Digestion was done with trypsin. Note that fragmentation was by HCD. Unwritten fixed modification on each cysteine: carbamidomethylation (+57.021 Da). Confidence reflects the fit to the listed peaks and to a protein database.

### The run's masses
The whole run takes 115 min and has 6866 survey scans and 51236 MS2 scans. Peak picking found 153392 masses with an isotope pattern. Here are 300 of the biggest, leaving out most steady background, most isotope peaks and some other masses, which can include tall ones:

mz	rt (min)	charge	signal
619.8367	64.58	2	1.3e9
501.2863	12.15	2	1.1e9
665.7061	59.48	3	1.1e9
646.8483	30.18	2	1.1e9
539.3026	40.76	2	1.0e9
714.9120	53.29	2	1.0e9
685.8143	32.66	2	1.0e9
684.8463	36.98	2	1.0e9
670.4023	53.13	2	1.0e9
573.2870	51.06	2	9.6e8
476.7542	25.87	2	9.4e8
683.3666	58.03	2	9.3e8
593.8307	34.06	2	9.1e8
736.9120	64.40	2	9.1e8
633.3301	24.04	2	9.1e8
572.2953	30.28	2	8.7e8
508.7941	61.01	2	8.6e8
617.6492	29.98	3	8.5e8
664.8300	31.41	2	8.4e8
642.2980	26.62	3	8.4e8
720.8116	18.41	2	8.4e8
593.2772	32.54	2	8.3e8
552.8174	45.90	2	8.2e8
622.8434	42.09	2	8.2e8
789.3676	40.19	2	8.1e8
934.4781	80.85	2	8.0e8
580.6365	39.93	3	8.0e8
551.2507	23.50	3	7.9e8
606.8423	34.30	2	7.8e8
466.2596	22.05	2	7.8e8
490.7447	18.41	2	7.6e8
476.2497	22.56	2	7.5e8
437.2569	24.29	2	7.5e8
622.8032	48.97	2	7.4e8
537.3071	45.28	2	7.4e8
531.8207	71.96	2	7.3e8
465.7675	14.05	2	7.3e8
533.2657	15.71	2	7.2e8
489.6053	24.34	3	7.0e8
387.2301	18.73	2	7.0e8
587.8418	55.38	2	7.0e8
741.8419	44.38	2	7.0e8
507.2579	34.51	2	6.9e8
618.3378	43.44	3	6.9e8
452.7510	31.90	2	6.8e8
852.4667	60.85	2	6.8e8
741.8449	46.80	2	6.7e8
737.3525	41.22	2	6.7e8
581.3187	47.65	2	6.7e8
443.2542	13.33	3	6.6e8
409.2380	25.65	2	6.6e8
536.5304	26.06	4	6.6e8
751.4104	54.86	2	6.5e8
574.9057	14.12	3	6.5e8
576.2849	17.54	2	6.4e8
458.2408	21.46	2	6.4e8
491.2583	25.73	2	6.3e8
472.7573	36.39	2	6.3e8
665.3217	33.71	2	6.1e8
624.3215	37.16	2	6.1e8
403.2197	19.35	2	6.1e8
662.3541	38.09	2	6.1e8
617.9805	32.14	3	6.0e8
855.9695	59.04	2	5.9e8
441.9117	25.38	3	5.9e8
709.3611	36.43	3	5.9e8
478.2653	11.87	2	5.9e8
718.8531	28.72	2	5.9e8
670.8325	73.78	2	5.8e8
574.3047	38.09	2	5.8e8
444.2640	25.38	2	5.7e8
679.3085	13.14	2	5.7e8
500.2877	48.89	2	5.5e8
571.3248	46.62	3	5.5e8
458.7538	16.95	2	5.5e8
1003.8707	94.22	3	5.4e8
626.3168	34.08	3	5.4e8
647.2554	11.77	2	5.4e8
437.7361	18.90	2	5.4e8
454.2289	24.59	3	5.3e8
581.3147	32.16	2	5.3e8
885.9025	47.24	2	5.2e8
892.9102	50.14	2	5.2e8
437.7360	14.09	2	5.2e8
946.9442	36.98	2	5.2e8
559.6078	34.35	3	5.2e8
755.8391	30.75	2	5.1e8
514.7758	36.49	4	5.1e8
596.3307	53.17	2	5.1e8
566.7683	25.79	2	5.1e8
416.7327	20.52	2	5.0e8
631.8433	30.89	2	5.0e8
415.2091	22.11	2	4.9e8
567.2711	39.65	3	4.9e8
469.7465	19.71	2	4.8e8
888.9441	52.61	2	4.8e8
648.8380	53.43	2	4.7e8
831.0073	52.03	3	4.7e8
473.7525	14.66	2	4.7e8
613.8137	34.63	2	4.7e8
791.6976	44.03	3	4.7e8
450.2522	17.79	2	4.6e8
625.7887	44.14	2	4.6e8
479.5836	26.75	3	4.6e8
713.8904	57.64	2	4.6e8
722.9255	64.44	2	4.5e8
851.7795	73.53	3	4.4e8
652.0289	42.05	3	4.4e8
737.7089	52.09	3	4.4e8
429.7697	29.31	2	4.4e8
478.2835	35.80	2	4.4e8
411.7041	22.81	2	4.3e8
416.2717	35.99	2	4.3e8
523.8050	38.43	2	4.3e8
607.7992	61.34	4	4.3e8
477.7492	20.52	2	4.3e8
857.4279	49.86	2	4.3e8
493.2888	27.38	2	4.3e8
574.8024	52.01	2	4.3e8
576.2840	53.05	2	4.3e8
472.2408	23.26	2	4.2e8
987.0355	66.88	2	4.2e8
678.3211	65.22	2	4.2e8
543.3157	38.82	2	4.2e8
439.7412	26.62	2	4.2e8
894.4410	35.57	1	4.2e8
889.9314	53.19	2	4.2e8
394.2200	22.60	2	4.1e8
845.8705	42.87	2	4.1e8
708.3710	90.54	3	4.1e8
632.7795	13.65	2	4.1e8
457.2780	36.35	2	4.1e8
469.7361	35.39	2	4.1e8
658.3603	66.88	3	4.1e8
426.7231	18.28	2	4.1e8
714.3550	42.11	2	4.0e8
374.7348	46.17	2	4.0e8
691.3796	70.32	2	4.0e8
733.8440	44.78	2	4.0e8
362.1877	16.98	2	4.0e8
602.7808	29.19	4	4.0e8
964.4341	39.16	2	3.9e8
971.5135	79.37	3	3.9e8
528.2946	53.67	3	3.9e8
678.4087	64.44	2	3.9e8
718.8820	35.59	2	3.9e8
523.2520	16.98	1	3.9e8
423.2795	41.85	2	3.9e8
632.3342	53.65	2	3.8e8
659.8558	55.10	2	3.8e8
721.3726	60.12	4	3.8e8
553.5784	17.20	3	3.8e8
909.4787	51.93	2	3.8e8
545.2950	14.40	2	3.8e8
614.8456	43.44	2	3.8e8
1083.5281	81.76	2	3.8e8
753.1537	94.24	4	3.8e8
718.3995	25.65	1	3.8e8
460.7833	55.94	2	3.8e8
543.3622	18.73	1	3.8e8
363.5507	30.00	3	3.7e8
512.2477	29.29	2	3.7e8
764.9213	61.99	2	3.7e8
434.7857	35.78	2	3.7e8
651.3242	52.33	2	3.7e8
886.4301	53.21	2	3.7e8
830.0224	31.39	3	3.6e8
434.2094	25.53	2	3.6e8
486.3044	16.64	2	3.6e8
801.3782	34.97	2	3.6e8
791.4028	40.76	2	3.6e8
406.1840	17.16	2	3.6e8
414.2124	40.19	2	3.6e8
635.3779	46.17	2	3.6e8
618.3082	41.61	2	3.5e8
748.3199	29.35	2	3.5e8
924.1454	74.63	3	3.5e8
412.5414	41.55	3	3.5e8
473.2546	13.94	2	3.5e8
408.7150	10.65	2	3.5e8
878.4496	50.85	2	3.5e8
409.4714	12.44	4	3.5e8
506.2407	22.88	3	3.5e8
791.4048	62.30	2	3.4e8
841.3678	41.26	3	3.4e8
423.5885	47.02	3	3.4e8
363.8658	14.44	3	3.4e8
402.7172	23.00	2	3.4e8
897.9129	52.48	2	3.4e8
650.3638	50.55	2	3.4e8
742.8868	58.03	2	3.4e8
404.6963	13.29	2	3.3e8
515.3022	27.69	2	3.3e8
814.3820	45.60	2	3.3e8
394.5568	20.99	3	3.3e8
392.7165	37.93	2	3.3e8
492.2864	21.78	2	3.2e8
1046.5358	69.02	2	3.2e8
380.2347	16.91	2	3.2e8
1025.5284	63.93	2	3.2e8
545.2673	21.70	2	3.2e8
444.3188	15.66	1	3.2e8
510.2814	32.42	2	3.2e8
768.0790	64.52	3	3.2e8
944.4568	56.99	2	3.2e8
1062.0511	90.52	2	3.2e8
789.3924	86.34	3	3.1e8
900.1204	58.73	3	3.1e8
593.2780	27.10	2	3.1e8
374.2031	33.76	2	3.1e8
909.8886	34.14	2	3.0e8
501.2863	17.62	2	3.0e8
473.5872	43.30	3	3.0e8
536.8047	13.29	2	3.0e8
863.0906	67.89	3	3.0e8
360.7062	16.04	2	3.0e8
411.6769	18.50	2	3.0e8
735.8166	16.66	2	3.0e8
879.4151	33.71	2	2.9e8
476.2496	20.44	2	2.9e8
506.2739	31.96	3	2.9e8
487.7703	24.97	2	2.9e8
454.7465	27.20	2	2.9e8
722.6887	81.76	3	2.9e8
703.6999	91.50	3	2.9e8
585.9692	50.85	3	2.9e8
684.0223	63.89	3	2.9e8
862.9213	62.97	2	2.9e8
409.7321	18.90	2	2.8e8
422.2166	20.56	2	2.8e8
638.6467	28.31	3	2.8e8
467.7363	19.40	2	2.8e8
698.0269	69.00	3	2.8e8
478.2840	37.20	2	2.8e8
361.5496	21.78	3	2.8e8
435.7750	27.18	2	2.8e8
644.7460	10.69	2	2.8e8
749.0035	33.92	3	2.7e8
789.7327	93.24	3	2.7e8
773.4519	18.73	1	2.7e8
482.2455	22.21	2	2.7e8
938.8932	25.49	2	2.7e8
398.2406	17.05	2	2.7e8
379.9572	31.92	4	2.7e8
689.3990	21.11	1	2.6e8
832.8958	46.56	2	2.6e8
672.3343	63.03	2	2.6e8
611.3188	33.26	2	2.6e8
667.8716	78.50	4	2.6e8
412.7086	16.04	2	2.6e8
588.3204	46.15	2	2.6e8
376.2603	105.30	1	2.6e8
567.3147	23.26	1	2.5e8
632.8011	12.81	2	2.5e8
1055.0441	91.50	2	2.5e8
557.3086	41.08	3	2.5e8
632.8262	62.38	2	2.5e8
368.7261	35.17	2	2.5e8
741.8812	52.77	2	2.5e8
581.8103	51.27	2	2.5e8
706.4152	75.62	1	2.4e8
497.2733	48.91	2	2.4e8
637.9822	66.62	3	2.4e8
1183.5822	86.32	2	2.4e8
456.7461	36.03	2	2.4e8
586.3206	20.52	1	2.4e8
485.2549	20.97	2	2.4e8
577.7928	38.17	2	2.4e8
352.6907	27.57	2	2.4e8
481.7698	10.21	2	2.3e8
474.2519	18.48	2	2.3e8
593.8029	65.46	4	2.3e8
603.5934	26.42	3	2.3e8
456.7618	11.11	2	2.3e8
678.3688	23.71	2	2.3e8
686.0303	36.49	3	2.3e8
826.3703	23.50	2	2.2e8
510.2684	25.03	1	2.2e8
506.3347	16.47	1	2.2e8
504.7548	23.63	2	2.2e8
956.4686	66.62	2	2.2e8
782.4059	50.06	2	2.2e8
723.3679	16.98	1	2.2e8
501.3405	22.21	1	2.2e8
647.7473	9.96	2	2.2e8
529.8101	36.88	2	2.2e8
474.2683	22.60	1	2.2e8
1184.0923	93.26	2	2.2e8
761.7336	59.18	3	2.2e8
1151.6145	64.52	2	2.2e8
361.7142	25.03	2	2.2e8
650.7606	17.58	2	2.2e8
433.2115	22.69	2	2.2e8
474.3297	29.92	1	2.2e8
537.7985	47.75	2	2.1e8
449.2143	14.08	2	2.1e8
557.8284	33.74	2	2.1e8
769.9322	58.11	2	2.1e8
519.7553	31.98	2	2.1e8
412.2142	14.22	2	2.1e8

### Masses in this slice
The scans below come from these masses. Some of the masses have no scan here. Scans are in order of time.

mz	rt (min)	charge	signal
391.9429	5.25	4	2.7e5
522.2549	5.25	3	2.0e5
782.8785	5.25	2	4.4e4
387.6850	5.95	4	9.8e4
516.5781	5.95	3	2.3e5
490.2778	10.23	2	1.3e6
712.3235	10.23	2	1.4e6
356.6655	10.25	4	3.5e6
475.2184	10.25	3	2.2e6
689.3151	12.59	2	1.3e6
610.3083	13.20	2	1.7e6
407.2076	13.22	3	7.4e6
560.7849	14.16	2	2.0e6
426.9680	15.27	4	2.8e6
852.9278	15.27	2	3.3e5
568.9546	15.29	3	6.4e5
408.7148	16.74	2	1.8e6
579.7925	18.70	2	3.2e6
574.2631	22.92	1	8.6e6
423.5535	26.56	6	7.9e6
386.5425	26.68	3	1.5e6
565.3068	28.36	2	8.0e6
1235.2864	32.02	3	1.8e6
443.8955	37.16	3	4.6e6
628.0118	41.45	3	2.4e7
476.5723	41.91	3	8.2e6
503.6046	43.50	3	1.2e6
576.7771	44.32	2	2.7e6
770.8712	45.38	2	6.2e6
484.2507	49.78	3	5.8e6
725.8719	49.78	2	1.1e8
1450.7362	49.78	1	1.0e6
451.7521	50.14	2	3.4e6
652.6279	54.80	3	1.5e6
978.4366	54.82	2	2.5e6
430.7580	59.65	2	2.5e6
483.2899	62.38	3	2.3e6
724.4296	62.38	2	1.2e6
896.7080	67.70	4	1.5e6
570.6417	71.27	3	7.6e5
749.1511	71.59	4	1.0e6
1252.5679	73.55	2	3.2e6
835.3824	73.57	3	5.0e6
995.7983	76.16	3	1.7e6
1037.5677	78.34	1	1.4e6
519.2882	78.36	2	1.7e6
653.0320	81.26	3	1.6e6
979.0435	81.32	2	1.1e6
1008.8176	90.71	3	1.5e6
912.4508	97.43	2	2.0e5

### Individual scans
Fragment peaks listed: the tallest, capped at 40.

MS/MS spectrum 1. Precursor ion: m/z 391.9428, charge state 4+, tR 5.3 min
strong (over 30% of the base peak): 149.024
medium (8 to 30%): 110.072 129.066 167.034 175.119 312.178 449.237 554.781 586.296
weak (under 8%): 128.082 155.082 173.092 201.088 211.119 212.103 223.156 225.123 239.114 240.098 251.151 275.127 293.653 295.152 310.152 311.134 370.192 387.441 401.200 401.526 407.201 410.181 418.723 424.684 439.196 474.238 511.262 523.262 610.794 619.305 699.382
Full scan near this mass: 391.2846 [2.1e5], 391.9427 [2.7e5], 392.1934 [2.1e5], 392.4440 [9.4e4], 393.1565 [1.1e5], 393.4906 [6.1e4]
Interpreted peaks: {"immonium H": 110.072, "internal AE-CO": 173.092, "y1+": 175.119, "internal AE": 201.088, "internal HI-CO": 223.156, "y3++": 225.123, "b2-H2O+": 239.114, "b2-NH3+": 240.098, "internal HI": 251.151, "internal HH": 275.127, "y4++": 293.653, "y2-NH3+": 295.152, "b3-H2O+": 310.152, "b3-NH3+": 311.134, "y2+": 312.178, "y9+++": 370.192, "prec-H2O++++": 387.441, "internal SGQH": 410.181, "y6++": 418.723, "b8-H2O++": 424.684, "b4-H2O+": 439.196, "y3+": 449.237, "y7-NH3++": 474.238, "y8++": 511.262, "y9++": 554.781, "y4+": 586.296, "y10-NH3++": 610.794, "y10++": 619.305, "y5+": 699.382}
Likeliest peptide: QQAESGQHIHHHR - confident, 99%

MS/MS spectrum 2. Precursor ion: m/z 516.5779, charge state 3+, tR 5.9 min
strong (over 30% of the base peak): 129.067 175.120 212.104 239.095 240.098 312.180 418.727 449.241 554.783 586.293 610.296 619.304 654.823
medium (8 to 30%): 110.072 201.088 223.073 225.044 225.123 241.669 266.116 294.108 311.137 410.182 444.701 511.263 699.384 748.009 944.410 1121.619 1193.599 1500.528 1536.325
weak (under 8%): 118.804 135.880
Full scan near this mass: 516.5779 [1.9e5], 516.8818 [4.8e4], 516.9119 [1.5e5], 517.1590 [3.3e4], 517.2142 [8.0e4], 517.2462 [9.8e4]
Relative to scan 1, the neutral mass is about 17.03 Da lighter. Recurring here: scan 1's y3+, y3++, y4+, y5+, y6++, y8++, y9++ and y10++.
Interpreted peaks: {"immonium H": 110.072, "y1+": 175.120, "internal AE": 201.088, "a2+": 212.104, "b2-NH3+": 223.073, "y3++": 225.123, "b2+": 240.098, "b3-NH3+": 294.108, "b3+": 311.137, "y2+": 312.180, "internal SGQH": 410.182, "y6++": 418.727, "y3+": 449.241, "y8++": 511.263, "y9++": 554.783, "y4+": 586.293, "y10-H2O++": 610.296, "y10++": 619.304, "y11++": 654.823, "y5+": 699.384}
Likeliest peptide: [Gln->pyro-Glu]-QQAESGQHIHHHR - confident, 99%

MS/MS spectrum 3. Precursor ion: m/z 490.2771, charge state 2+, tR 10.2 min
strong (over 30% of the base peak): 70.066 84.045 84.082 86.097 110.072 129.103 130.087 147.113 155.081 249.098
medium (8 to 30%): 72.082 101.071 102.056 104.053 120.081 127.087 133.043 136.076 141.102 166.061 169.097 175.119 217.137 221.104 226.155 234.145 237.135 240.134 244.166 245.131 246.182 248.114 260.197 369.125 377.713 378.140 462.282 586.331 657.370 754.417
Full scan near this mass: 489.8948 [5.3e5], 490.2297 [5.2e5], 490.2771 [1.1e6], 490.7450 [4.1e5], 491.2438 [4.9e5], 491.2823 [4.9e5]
Interpreted peaks: none
Likeliest peptide: not identified

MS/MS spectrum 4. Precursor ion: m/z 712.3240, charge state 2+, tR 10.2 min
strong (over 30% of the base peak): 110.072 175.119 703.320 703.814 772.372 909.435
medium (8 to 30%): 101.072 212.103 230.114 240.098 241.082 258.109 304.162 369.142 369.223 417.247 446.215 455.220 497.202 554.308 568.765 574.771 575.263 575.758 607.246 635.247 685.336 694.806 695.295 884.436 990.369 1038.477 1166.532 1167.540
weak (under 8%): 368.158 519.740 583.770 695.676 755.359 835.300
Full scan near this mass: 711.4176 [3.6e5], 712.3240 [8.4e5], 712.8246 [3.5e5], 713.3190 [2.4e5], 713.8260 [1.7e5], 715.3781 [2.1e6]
Interpreted peaks: {"a1+": 101.072, "immonium H": 110.072, "y1+": 175.119, "a2+": 230.114, "b2-H2O+": 240.098, "b2-NH3+": 241.082, "b2+": 258.109, "y2+": 304.162, "b3-H2O+": 368.158, "b3-NH3+": 369.142, "y3+": 417.247, "y7-H2O++": 446.215, "y7++": 455.220, "b4-H2O+": 497.202, "y8++": 519.740, "y4+": 554.308, "y9-H2O++": 574.771, "y9-NH3++": 575.263, "y9++": 583.770, "b5-NH3+": 635.247, "y5+": 685.336, "prec-H2O++": 703.320, "prec-NH3++": 703.814, "y6-NH3+": 755.359, "y6+": 772.372, "y7+": 909.435, "b8-NH3+": 990.369, "y8+": 1038.477, "y9+": 1166.532, "y9+ M+1": 1167.540}
Likeliest peptide: QEQEHSMHIER - confident, 99%

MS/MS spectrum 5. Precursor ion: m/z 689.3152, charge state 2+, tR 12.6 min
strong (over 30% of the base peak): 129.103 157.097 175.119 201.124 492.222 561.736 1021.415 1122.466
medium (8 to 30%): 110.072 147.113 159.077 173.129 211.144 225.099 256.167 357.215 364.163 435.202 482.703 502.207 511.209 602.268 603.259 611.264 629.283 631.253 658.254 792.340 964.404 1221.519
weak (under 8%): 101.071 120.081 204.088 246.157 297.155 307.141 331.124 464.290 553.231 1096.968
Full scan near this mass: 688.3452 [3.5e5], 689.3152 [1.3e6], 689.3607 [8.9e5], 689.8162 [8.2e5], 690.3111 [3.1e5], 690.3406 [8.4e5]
Interpreted peaks: {"immonium H": 110.072, "a2+": 129.103, "y1+": 147.113, "b2+": 157.097, "internal TG": 159.077, "internal VT-CO": 173.129, "internal VT": 201.124, "b3+": 256.167, "y2+": 307.141, "internal TGGD": 331.124, "b4+": 357.215, "y3+": 364.163, "y4+": 435.202, "y9++": 482.703, "y5+": 492.222, "y10-H2O++": 502.207, "y10++": 511.209, "y11-NH3++": 553.231, "y11++": 561.736, "y12-H2O++": 602.268, "y12++": 611.264, "y6+": 629.283, "y7+": 792.340, "y9+": 964.404, "y10+": 1021.415, "y11+": 1122.466, "y12+": 1221.519}
Likeliest peptide: GVVTGGDYHGAGCK - confident, 99%

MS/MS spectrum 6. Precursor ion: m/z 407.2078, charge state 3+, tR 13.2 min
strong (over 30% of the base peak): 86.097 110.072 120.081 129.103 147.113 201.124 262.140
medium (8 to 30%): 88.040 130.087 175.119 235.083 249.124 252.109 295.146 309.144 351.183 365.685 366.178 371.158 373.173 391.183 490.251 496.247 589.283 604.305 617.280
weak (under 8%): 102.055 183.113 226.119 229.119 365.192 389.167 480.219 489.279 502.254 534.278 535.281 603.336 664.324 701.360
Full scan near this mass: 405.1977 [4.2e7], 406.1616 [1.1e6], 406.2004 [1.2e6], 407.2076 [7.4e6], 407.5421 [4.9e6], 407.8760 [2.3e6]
Interpreted peaks: {"immonium L/I": 86.097, "a1+": 88.040, "immonium E": 102.055, "immonium H": 110.072, "y1-H2O+": 129.103, "y1-NH3+": 130.087, "y1+": 147.113, "a2+": 201.124, "b2+": 229.119, "internal HN": 252.109, "y2+": 262.140, "b5++": 309.144, "internal LHN": 365.192, "b6++": 365.685, "b3+": 366.178, "y3-H2O+": 373.173, "internal HNH": 389.167, "y3+": 391.183, "b4+": 480.219, "y4+": 490.251, "y8++": 496.247, "internal LHNH": 502.254, "a5+": 589.283, "y5+": 603.336, "b5+": 617.280}
Likeliest peptide: DLHNHLVEDK - confident, 99%

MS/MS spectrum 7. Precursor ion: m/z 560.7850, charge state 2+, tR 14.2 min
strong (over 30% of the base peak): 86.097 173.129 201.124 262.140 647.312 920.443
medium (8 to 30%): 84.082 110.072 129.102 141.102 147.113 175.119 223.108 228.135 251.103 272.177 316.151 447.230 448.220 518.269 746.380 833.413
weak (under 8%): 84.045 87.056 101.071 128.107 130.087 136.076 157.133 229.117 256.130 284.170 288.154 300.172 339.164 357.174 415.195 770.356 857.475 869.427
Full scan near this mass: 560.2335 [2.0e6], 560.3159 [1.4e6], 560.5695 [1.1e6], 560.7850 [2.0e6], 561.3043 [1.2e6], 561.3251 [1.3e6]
Interpreted peaks: {"immonium E-H2O": 84.045, "immonium L/I": 86.097, "immonium N": 87.056, "a2+": 173.129, "y1+": 175.119, "b2+": 201.124, "internal VE": 229.117, "b3+": 288.154, "internal SVE": 316.151, "b4-H2O+": 357.174, "y4+": 447.230, "y5+": 518.269, "y6+": 647.312, "y7+": 746.380, "y8+": 833.413, "y9+": 920.443}
Likeliest peptide: SISSVEAANSR - confident, 99%

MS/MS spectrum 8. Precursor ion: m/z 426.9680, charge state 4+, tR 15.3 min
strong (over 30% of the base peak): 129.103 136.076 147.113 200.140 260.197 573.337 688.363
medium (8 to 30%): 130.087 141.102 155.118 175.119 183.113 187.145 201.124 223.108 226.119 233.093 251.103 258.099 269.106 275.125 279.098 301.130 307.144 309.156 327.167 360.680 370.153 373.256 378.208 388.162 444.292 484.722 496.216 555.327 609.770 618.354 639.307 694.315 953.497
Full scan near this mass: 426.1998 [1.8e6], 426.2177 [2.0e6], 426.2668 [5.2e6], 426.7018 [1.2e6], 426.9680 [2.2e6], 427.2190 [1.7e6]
Interpreted peaks: {"y1-H2O+": 129.103, "y1-NH3+": 130.087, "immonium Y": 136.076, "y1+": 147.113, "a2+": 200.140, "y2+": 260.197, "internal SYH-H2O": 370.153, "y7++": 378.208, "internal SYH": 388.162, "y6+": 618.354, "y9+": 953.497}
Likeliest peptide: NLSYHHPTHGSVDLK - probable, 90%

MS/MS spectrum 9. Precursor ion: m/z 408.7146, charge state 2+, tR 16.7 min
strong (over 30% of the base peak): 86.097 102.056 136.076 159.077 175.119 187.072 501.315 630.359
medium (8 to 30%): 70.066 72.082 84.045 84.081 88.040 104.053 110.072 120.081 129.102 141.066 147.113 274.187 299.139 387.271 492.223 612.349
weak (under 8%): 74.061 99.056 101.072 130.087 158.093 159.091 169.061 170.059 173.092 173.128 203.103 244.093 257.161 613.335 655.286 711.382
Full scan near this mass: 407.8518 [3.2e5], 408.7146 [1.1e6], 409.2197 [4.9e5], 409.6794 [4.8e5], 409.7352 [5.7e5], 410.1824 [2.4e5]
Interpreted peaks: {"immonium V": 72.082, "immonium E-H2O": 84.045, "immonium L/I": 86.097, "a1+": 88.040, "immonium E": 102.056, "y1-NH3+": 158.093, "a2+": 159.077, "b2-H2O+": 169.061, "y1+": 175.119, "b2+": 187.072, "internal EN": 244.093, "y2-NH3+": 257.161, "y2+": 274.187, "y3+": 387.271, "y4+": 501.315, "y5-H2O+": 612.349, "y5-NH3+": 613.335, "y5+": 630.359}
Likeliest peptide: DAENLVR - confident, 99%

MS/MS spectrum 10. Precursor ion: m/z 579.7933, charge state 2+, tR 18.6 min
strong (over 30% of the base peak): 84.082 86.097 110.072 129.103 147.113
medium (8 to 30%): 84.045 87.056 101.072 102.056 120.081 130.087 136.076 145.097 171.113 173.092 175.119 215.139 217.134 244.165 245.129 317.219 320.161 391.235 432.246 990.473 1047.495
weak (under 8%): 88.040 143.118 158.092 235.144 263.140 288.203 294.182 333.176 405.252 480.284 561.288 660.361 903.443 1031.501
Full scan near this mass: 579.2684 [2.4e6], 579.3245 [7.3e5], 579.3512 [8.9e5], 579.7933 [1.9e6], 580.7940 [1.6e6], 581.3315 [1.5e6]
Interpreted peaks: {"immonium E-H2O": 84.045, "immonium K-NH3": 84.082, "immonium L/I": 86.097, "immonium E": 102.056, "immonium H": 110.072, "immonium F": 120.081, "y1-H2O+": 129.103, "y1-NH3+": 130.087, "a2+": 145.097, "y1+": 147.113, "b2+": 173.092, "y2+": 244.165}
Likeliest peptide: TAEFLESHPK - probable, 90%

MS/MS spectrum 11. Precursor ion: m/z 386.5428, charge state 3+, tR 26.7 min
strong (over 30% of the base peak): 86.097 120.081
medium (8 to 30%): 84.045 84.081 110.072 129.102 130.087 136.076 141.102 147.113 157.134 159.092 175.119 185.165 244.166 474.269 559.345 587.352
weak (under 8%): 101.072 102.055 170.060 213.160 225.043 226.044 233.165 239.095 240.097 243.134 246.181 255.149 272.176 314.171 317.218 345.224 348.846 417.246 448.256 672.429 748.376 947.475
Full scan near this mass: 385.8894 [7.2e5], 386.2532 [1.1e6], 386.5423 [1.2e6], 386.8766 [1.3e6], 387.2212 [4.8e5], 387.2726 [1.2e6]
Interpreted peaks: {"immonium Q-NH3": 84.045, "immonium K-NH3": 84.081, "immonium L/I": 86.097, "immonium Q": 101.072, "immonium H": 110.072, "immonium F": 120.081, "y1-H2O+": 129.102, "y1-NH3+": 130.087, "immonium Y": 136.076, "y1+": 147.113, "y2+": 244.166, "y9+++": 348.846, "y4+": 448.256, "y6+": 748.376, "y8+": 947.475}
Likeliest peptide: LPAQYHFGPK - confident, 99%

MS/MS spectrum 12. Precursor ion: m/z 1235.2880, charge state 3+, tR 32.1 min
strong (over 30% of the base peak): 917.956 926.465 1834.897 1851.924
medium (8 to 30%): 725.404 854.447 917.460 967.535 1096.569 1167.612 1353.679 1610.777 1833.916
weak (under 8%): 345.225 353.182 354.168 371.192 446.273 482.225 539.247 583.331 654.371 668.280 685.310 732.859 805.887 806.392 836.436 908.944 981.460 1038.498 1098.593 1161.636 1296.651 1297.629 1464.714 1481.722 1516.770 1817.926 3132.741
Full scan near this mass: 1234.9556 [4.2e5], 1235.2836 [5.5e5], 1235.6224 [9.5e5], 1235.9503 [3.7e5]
Interpreted peaks: none
Likeliest peptide: unknown

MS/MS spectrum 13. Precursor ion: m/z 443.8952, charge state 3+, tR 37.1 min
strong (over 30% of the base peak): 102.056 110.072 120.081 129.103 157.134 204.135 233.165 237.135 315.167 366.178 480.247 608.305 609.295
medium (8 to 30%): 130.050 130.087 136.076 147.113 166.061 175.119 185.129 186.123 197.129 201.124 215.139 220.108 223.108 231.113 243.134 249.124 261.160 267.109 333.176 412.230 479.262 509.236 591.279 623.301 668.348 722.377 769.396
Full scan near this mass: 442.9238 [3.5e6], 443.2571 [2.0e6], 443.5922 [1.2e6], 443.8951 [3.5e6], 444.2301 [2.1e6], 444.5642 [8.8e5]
Interpreted peaks: {"immonium E": 102.056, "immonium H": 110.072, "immonium F": 120.081, "y1-H2O+": 129.103, "y1-NH3+": 130.087, "y1+": 147.113, "y2-H2O+": 186.123, "y2+": 204.135, "internal EL-CO": 215.139, "b2+": 237.135, "internal EL": 243.134, "internal HE": 267.109, "y3-H2O+": 315.167, "y3+": 333.176, "b3+": 366.178, "b4+": 479.262, "y4+": 480.247, "internal HELE": 509.236, "y5-H2O+": 591.279, "b5+": 608.305, "y5+": 609.295, "y6+": 722.377}
Likeliest peptide: VHELEIEFEGK - confident, 99%

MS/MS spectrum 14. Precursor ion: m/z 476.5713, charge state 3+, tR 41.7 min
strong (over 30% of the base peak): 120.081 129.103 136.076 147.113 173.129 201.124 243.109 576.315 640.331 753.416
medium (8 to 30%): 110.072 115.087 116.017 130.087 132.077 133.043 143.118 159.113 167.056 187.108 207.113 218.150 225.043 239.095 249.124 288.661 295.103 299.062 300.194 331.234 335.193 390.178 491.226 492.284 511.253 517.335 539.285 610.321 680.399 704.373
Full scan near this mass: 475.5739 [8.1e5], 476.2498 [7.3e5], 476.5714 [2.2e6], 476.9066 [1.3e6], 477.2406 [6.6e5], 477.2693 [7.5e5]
Interpreted peaks: {"immonium F": 120.081, "y1-H2O+": 129.103, "y1-NH3+": 130.087, "immonium C(cam)": 133.043, "immonium Y": 136.076, "y1+": 147.113, "internal SV-CO": 159.113, "internal SV": 187.108, "y2-NH3+": 201.124, "y2+": 218.150, "b2+": 243.109, "internal FT": 249.124, "internal SVL": 300.194, "y3+": 331.234, "b3+": 390.178, "b4+": 491.226, "y9-NH3++": 511.253, "y5+": 517.335, "y6+": 680.399}
Likeliest peptide: NQFTPCYSVLAK - confident, 99%

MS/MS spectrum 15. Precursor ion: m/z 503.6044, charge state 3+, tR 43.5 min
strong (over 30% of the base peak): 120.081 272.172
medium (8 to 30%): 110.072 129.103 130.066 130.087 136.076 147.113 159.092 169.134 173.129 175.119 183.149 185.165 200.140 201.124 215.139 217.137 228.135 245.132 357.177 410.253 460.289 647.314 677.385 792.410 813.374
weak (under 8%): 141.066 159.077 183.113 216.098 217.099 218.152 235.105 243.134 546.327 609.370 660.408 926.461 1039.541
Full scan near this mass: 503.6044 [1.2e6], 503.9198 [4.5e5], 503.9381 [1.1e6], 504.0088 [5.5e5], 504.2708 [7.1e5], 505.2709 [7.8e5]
Interpreted peaks: {"immonium H": 110.072, "y1-H2O+": 129.103, "y1-NH3+": 130.087, "y1+": 147.113, "a2+": 215.139, "b2+": 243.134, "b3+": 357.177, "y7+": 813.374, "y8+": 926.461, "y9+": 1039.541}
Likeliest peptide: LENILLDEEGHVK - confident, 99%

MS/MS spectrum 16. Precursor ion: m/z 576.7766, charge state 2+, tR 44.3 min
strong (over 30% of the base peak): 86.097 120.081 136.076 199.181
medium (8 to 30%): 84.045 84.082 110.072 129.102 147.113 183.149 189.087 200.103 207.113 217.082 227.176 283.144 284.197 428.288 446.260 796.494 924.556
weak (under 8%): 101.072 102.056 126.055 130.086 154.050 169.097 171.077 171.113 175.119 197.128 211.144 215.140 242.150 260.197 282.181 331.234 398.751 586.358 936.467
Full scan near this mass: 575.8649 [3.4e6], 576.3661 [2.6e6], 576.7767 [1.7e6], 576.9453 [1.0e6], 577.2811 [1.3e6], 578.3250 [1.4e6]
Interpreted peaks: {"immonium E-H2O": 84.045, "immonium K-NH3": 84.082, "immonium L/I": 86.097, "immonium E": 102.056, "immonium F": 120.081, "y1-H2O+": 129.102, "y1-NH3+": 130.086, "y1+": 147.113, "a2+": 189.087, "b2+": 217.082, "y2+": 260.197, "y3+": 331.234, "y4+": 446.260, "y8+": 936.467}
Likeliest peptide: SEDDFLN[Deamidated]ALK - probable, 85%; alternatively another sequence or form - unlikely, 15%

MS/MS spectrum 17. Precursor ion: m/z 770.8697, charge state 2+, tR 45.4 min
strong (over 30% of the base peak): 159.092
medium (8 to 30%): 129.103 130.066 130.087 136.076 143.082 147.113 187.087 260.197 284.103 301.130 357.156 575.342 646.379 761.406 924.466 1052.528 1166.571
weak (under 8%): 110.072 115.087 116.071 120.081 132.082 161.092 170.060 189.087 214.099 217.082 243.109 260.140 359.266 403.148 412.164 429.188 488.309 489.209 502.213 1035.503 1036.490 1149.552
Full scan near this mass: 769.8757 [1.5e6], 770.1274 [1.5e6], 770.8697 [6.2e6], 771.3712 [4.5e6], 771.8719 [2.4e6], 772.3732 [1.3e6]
Interpreted peaks: {"y1-H2O+": 129.103, "y1-NH3+": 130.087, "immonium Y": 136.076, "y1+": 147.113, "immonium W": 159.092, "a2+": 161.092, "b2+": 189.087, "internal SE": 217.082, "internal NQ": 243.109, "y2+": 260.197, "internal WN": 301.130, "b3-H2O+": 357.156, "y3+": 359.266, "internal DASE": 403.148, "internal WNQ": 429.188, "y4+": 488.309, "b4+": 489.209, "y5+": 575.342, "y6+": 646.379, "y7+": 761.406, "y8+": 924.466, "y9-NH3+": 1035.503, "y9+": 1052.528, "y10-NH3+": 1149.552, "y10+": 1166.571}
Likeliest peptide: STWNQYDASEVLK - confident, 99%

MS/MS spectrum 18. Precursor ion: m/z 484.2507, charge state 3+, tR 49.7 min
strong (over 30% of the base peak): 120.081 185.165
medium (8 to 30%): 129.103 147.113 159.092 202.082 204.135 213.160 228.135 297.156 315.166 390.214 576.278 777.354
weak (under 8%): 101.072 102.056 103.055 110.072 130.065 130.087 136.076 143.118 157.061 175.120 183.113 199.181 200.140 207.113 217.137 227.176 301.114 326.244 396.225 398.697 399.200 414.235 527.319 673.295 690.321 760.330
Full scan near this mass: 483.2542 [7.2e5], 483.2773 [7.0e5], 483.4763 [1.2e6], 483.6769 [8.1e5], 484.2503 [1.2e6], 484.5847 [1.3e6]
Interpreted peaks: {"immonium E": 102.056, "immonium F": 120.081, "y1-H2O+": 129.103, "y1-NH3+": 130.087, "y1+": 147.113, "immonium W": 159.092, "a2+": 185.165, "internal LN-CO": 200.140, "internal NS": 202.082, "y2+": 204.135, "b2+": 213.160, "internal LN": 228.135, "internal LNS-H2O": 297.156, "internal NGE": 301.114, "internal LNS": 315.166, "b3+": 326.244, "y3+": 390.214, "internal VLNS": 414.235, "b5+": 527.319, "y5+": 576.278, "y6-NH3+": 673.295, "y6+": 690.321, "y7-NH3+": 760.330, "y7+": 777.354}
Likeliest peptide: IVLNSFSNGEWGK - confident, 99%

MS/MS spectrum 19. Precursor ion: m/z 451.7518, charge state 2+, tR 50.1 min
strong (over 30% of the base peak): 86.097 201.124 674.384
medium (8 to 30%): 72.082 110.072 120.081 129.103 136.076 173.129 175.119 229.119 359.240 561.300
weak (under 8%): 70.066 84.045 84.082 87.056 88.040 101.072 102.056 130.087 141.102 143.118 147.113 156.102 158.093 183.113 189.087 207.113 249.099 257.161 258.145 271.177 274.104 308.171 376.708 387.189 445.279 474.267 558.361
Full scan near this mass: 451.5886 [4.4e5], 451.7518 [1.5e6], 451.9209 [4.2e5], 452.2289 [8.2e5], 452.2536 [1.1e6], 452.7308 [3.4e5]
Interpreted peaks: {"immonium L/I": 86.097, "a1+": 88.040, "y1-NH3+": 158.093, "y1+": 175.119, "a2+": 201.124, "b2+": 229.119, "y2-NH3+": 271.177, "internal SDA": 274.104, "y3+": 359.240, "internal LSDA": 387.189, "y4+": 474.267, "y5+": 561.300, "y6+": 674.384}
Likeliest peptide: DILSDALR - confident, 99%

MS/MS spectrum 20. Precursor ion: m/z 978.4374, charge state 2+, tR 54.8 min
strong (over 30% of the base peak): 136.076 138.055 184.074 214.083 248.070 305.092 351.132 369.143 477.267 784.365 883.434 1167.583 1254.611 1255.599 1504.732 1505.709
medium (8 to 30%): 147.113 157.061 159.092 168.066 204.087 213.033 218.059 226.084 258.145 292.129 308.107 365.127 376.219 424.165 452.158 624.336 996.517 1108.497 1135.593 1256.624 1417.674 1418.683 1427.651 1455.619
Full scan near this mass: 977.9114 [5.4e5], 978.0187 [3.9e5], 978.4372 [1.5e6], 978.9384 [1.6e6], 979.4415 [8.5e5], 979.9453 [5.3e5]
Interpreted peaks: {"immonium Y": 136.076, "y1+": 147.113, "internal CG": 218.059, "b2+": 248.070, "y2-NH3+": 258.145, "internal GFS": 292.129, "b3+": 305.092, "internal CF": 308.107, "internal CGF": 365.127, "y3+": 376.219, "a4+": 424.165, "b4+": 452.158, "y4+": 477.267, "y5+": 624.336, "y6+": 784.365, "y7+": 883.434, "y8+": 996.517, "y10+": 1167.583, "y11+": 1254.611, "y12+": 1417.674, "y12+ M+1": 1418.683}
Likeliest peptide: SCGFSYSGNLVCFTTQK - confident, 99%

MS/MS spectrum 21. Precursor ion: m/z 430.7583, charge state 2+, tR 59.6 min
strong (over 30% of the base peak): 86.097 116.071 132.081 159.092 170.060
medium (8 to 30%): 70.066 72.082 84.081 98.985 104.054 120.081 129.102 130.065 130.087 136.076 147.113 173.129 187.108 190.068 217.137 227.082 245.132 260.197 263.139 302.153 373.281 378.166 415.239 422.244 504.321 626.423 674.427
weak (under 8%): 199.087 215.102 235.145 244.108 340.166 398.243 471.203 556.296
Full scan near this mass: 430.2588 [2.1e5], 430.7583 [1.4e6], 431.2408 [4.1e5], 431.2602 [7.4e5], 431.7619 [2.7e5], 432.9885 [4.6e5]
Interpreted peaks: {"immonium K-NH3": 84.081, "immonium L/I": 86.097, "immonium M": 104.054, "y1-H2O+": 129.102, "y1-NH3+": 130.087, "y1+": 147.113, "immonium W": 159.092, "b2+": 244.108, "y2+": 260.197, "internal GIM": 302.153, "y3+": 373.281, "internal GIML": 415.239, "prec-NH3++": 422.244, "y4+": 504.321, "y6+": 674.427}
Likeliest peptide: WGIMLLK - confident, 99%

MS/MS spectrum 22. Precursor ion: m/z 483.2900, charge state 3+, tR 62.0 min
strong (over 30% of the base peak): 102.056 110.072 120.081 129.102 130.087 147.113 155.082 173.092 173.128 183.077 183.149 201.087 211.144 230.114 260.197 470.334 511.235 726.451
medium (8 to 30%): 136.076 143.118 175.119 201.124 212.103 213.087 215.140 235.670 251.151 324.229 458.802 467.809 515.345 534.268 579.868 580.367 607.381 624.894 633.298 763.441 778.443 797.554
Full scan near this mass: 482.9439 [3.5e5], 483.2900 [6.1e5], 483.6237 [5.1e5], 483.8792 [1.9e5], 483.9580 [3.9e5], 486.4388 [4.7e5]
Interpreted peaks: {"a1+": 102.056, "immonium H": 110.072, "y1-H2O+": 129.102, "y1-NH3+": 130.087, "y1+": 147.113, "a2+": 173.092, "b2-H2O+": 183.077, "internal LP-CO": 183.149, "b2+": 201.087, "internal LP": 211.144, "internal TL": 215.140, "y4++": 235.670, "internal LH": 251.151, "y2+": 260.197, "internal LLP": 324.229, "y8-H2O++": 458.802, "y8++": 467.809, "y4+": 470.334, "y9-H2O++": 515.345, "y10-H2O++": 579.868, "y10-H2O++ M+1": 580.367, "b6-H2O+": 633.298, "y7+": 797.554}
Likeliest peptide: EAAELHTLLPLLK - confident, 99%

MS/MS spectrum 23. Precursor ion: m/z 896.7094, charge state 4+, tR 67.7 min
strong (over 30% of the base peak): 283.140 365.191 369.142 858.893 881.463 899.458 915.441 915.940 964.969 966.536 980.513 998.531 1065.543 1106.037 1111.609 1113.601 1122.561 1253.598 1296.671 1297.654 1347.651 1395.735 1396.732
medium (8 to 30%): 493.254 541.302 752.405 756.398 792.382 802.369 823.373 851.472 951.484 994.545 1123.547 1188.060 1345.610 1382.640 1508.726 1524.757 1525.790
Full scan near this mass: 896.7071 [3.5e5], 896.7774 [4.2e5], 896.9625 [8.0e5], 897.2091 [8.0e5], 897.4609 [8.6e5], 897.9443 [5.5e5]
Interpreted peaks: {"internal PAN": 283.140, "b3+": 365.191, "b4+": 493.254, "b13++": 823.373, "b14++": 858.893, "y8+": 899.458, "b15++": 915.441, "b15++ M+1": 915.940, "b16++": 964.969, "y9-H2O+": 980.513, "y9+": 998.531, "b19++": 1106.037, "y10+": 1111.609, "b11+": 1345.610}
Likeliest peptide: LNHQTSEQYMIYHAIVPANYVIVRPNGDVEI - probable, 90%

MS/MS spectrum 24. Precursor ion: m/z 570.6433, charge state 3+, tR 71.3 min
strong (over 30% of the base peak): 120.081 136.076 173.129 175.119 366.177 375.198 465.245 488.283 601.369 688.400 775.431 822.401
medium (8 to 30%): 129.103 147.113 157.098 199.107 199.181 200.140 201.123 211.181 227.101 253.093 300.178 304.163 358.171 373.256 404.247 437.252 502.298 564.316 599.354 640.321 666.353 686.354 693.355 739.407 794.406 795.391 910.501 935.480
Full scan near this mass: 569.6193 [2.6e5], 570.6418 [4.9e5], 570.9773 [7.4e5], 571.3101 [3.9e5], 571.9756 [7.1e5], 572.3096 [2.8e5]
Interpreted peaks: {"y1+": 175.119, "a2+": 201.123, "internal DH": 253.093, "y2+": 304.163, "y3-NH3+": 358.171, "b3+": 366.177, "y3+": 375.198, "a4+": 437.252, "b4+": 465.245, "y4+": 488.283, "b5+": 564.316, "y5+": 601.369, "y6+": 688.400, "b6+": 693.355, "y7+": 775.431, "a7+": 794.406, "b7+": 822.401, "b8+": 935.480}
Likeliest peptide: IDHVVEELSSLLAER - confident, 99%

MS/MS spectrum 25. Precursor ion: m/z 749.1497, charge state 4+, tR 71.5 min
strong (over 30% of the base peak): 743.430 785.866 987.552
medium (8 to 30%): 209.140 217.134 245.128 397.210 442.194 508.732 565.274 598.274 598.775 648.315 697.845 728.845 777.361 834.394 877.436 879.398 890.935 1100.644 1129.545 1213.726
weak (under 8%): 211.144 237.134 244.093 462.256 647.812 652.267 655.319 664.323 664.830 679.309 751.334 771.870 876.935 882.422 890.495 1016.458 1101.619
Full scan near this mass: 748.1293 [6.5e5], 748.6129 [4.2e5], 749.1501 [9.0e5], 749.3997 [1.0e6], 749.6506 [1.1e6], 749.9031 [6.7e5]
Interpreted peaks: {"a2+": 209.140, "internal LP": 211.144, "internal PF-CO": 217.134, "b2+": 237.134, "internal EN": 244.093, "internal PF": 245.128, "internal PAID": 397.210, "internal PTEN": 442.194, "y4+": 462.256, "b9++": 508.732, "b10++": 565.274, "b6+": 652.267, "b12-H2O++": 655.319, "b12++": 664.323, "b12++ M+1": 664.830, "b13++": 728.845, "y7+": 743.430, "b7+": 751.334, "b14-NH3++": 777.361, "b14++": 785.866, "b15++": 834.394, "b8+": 879.398, "b16-NH3++": 882.422, "y8+": 890.495, "b16++": 890.935, "y9+": 987.552, "b9+": 1016.458, "y10+": 1100.644, "b10+": 1129.545, "y11+": 1213.726}
Likeliest peptide: HVNDDAVQHLPTENPIILPFPAIDLSK - confident, 99%

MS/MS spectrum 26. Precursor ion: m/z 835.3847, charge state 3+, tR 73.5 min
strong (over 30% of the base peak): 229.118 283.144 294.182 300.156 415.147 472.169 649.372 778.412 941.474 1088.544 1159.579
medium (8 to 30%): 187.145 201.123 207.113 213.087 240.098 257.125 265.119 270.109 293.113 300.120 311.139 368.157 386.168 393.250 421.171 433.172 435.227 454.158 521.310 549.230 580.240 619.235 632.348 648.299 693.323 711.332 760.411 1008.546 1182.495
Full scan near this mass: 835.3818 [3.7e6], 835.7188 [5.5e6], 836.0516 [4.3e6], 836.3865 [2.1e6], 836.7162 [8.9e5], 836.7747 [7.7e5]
Interpreted peaks: {"a2+": 201.123, "internal PD": 213.087, "b2+": 229.118, "internal QQ": 257.125, "internal YT": 265.119, "internal GPD": 270.109, "internal FY-CO": 283.144, "internal YE": 293.113, "y2+": 294.182, "internal PDS": 300.120, "b3+": 300.156, "internal FY": 311.139, "internal EQQ-H2O": 368.157, "internal EQQ": 386.168, "y3+": 393.250, "internal PDSD": 415.147, "internal YEQ": 421.171, "y4+": 521.310, "internal YEQQ": 549.230, "y5+": 649.372, "b6-H2O+": 693.323, "b6+": 711.332, "y6+": 778.412, "y7+": 941.474, "y8+": 1088.544, "y9+": 1159.579, "b11+": 1182.495}
Likeliest peptide: IDAYTFGPDSDYAFYEQQVFK - confident, 99%

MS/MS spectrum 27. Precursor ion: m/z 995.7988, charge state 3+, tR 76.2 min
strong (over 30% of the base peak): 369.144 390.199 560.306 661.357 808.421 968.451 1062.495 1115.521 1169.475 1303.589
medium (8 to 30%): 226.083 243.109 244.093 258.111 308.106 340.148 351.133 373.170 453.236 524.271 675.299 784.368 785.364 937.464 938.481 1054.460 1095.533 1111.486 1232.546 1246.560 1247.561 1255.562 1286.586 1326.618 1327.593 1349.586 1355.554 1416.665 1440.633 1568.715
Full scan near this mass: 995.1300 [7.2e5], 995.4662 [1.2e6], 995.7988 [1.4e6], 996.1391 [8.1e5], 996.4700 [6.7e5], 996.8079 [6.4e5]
Interpreted peaks: {"internal NE-H2O": 226.083, "internal NQ": 243.109, "internal NE": 244.093, "b3+": 258.111, "internal FC": 308.106, "y3-NH3+": 373.170, "y3+": 390.199, "y5+": 560.306, "y6+": 661.357, "b14++": 784.368, "y7+": 808.421, "y8+": 968.451, "b10+": 1111.486, "y9+": 1115.521, "b22-NH3++": 1232.546, "y10+": 1246.560, "y10+ M+1": 1247.561, "y11+": 1303.589, "y12+": 1416.665}
Likeliest peptide: AEGSTLNWDHITNQIGMFCFTGINEK isolated at M+2 - likely, 70%; alternatively AEGSTLNWDHITN[Deamidated]QIGMFCFTGINEK isolated at M+1 - unlikely, 15%; alternatively another sequence or form - unlikely, 15%

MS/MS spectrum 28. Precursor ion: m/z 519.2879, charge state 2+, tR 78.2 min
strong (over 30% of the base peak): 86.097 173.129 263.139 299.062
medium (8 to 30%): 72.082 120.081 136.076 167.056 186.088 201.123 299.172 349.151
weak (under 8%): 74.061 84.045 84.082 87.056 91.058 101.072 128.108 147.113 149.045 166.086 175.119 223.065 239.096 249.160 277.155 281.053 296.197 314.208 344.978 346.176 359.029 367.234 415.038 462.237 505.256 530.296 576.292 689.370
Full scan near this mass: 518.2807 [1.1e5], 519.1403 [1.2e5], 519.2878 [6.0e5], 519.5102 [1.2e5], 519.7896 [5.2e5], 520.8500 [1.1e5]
Interpreted peaks: {"immonium Q-NH3": 84.045, "immonium L/I": 86.097, "immonium Q": 101.072, "immonium F": 120.081, "immonium Y": 136.076, "y1+": 166.086, "a2+": 173.129, "internal GQ": 186.088, "b2+": 201.123, "internal YL-CO": 249.160, "y2+": 263.139, "internal YL": 277.155, "b3-H2O+": 296.197, "internal IGQ": 299.172, "b3+": 314.208, "internal GQY": 349.151, "internal IGQY": 462.237}
Likeliest peptide: SIIGQYLPF - probable, 90%

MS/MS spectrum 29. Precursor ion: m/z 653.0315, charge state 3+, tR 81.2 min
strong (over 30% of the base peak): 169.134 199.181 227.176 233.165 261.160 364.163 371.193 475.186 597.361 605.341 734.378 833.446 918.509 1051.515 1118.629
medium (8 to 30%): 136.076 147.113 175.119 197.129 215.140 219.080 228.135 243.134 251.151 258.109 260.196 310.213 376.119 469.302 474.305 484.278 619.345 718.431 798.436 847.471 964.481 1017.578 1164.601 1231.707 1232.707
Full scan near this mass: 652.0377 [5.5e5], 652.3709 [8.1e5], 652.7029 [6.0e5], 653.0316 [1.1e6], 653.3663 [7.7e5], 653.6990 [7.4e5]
Interpreted peaks: {"y1+": 147.113, "a2+": 199.181, "b2+": 227.176, "y2+": 260.196, "internal PVL": 310.213, "internal LEQ": 371.193, "internal DME": 376.119, "b4+": 469.302, "internal VDME": 475.186, "internal ILEQ": 484.278, "b5+": 597.361, "y5+": 619.345, "y6+": 734.378, "y7+": 833.446, "y8+": 964.481, "y9+": 1051.515, "y10+": 1164.601}
Likeliest peptide: LILEQPVLSMVDMEVIK - confident, 99%

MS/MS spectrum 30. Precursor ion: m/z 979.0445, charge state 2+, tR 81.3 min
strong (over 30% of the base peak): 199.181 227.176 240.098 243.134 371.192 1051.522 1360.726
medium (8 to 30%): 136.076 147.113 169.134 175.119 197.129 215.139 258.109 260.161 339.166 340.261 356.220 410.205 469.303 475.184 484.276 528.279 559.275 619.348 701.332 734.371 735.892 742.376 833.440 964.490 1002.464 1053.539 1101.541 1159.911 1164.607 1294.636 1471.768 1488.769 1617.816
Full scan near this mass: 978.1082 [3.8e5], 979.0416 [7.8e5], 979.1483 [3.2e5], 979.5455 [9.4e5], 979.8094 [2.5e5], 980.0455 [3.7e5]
Same neutral mass as scan 29, in a different charge state and at about the same time. Recurring here: that scan's b4+, y1+, y5+, y6+, y7+, y8+, y9+ and y10+.
Interpreted peaks: {"y1+": 147.113, "internal PV-CO": 169.134, "internal PV": 197.129, "a2+": 199.181, "internal LE-CO": 215.139, "b2+": 227.176, "internal EQ-H2O": 240.098, "internal LE": 243.134, "internal EQ": 258.109, "b3+": 340.261, "internal ILE": 356.220, "internal LEQ": 371.192, "b4+": 469.303, "internal VDME": 475.184, "internal ILEQ": 484.276, "y5+": 619.348, "y6+": 734.371, "y13-H2O++": 735.892, "y7+": 833.440, "y8+": 964.490, "y9+": 1051.522, "y10+": 1164.607, "y12+": 1360.726, "y13-NH3+": 1471.768, "y13+": 1488.769, "y14+": 1617.816}
Likeliest peptide: LILEQPVLSMVDMEVIK - confident, 99%

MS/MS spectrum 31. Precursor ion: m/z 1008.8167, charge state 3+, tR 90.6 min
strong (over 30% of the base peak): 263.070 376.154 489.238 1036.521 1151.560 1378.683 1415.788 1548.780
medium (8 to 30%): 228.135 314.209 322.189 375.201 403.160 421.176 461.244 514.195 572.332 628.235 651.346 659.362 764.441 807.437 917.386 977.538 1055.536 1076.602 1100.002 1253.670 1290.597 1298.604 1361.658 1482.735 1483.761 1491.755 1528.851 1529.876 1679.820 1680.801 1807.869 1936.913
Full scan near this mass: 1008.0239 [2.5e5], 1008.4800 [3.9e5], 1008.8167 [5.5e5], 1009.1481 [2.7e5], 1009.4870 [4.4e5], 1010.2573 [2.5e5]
Interpreted peaks: {"internal GIG": 228.135, "b3+": 314.209, "y2+": 322.189, "internal PDWD": 514.195, "y4+": 572.332, "y5+": 659.362, "y8+": 1036.521, "y9+": 1151.560, "y22++": 1298.604, "y12-NH3+": 1361.658, "y12+": 1378.683, "y13+": 1491.755, "y14+": 1548.780, "y15+": 1679.820, "y16+": 1807.869}
Likeliest peptide: SIINPDWDFQQMGIGGLDTEFSHIFR isolated at M+1 - possible, 50%; alternatively SIIN[Deamidated]PDWDFQQMGIGGLDTEFSHIFR - unlikely, 35%; alternatively another sequence or form - unlikely, 15%

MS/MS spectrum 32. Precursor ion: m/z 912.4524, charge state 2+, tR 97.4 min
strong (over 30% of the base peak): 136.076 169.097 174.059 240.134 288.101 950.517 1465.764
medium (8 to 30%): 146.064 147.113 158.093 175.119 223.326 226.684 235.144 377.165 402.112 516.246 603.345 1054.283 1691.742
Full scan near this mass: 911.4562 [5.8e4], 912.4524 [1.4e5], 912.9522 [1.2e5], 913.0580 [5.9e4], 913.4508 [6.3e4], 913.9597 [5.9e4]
Interpreted peaks: {"a1+": 146.064, "y1+": 147.113, "internal AP": 169.097, "b1+": 174.059, "internal APA": 240.134, "b2+": 288.101, "y3+": 377.165, "internal PAAFE": 516.246, "y8+": 950.517, "y13+": 1465.764}
Likeliest peptide: [Acetyl]-MNAPAAFESFLLLDDK - probable, 90%

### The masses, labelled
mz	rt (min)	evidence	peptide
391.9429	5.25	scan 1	QQAESGQHIHHHR
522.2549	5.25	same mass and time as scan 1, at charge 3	QQAESGQHIHHHR
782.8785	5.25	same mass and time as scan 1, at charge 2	QQAESGQHIHHHR
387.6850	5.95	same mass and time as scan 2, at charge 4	[Gln->pyro-Glu]-QQAESGQHIHHHR
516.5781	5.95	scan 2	[Gln->pyro-Glu]-QQAESGQHIHHHR
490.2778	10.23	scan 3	unassigned
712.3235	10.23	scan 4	QEQEHSMHIER
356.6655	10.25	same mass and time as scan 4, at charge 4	QEQEHSMHIER
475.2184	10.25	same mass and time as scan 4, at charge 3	QEQEHSMHIER
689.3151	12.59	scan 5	GVVTGGDYHGAGCK
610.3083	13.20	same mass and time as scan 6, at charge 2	DLHNHLVEDK
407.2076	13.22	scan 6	DLHNHLVEDK
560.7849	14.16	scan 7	SISSVEAANSR
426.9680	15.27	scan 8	NLSYHHPTHGSVDLK
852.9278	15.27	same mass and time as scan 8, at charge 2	NLSYHHPTHGSVDLK
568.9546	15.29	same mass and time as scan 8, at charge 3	NLSYHHPTHGSVDLK
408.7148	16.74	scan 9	DAENLVR
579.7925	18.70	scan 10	TAEFLESHPK
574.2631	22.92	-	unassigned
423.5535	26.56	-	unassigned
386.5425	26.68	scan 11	LPAQYHFGPK
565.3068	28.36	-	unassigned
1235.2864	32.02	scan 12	unassigned
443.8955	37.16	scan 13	VHELEIEFEGK
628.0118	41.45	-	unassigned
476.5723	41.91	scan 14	NQFTPCYSVLAK
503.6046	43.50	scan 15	LENILLDEEGHVK
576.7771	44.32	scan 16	SEDDFLN[Deamidated]ALK
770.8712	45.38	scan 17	STWNQYDASEVLK
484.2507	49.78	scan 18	IVLNSFSNGEWGK
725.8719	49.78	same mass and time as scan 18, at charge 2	IVLNSFSNGEWGK
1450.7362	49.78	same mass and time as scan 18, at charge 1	IVLNSFSNGEWGK
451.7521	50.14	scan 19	DILSDALR
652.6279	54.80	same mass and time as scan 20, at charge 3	SCGFSYSGNLVCFTTQK
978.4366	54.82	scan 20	SCGFSYSGNLVCFTTQK
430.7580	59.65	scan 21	WGIMLLK
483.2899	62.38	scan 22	EAAELHTLLPLLK
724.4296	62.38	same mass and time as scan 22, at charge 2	EAAELHTLLPLLK
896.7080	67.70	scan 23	LNHQTSEQYMIYHAIVPANYVIVRPNGDVEI
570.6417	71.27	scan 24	IDHVVEELSSLLAER
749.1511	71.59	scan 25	HVNDDAVQHLPTENPIILPFPAIDLSK
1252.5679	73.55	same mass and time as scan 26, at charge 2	IDAYTFGPDSDYAFYEQQVFK
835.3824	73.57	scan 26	IDAYTFGPDSDYAFYEQQVFK
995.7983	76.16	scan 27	AEGSTLNWDHITNQIGMFCFTGINEK isolated at M+2 (uncertain)
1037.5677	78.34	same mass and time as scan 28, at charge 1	SIIGQYLPF
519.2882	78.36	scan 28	SIIGQYLPF
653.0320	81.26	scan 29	LILEQPVLSMVDMEVIK
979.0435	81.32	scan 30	LILEQPVLSMVDMEVIK
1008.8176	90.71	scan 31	SIINPDWDFQQMGIGGLDTEFSHIFR isolated at M+1 (uncertain)
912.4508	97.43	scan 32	[Acetyl]-MNAPAAFESFLLLDDK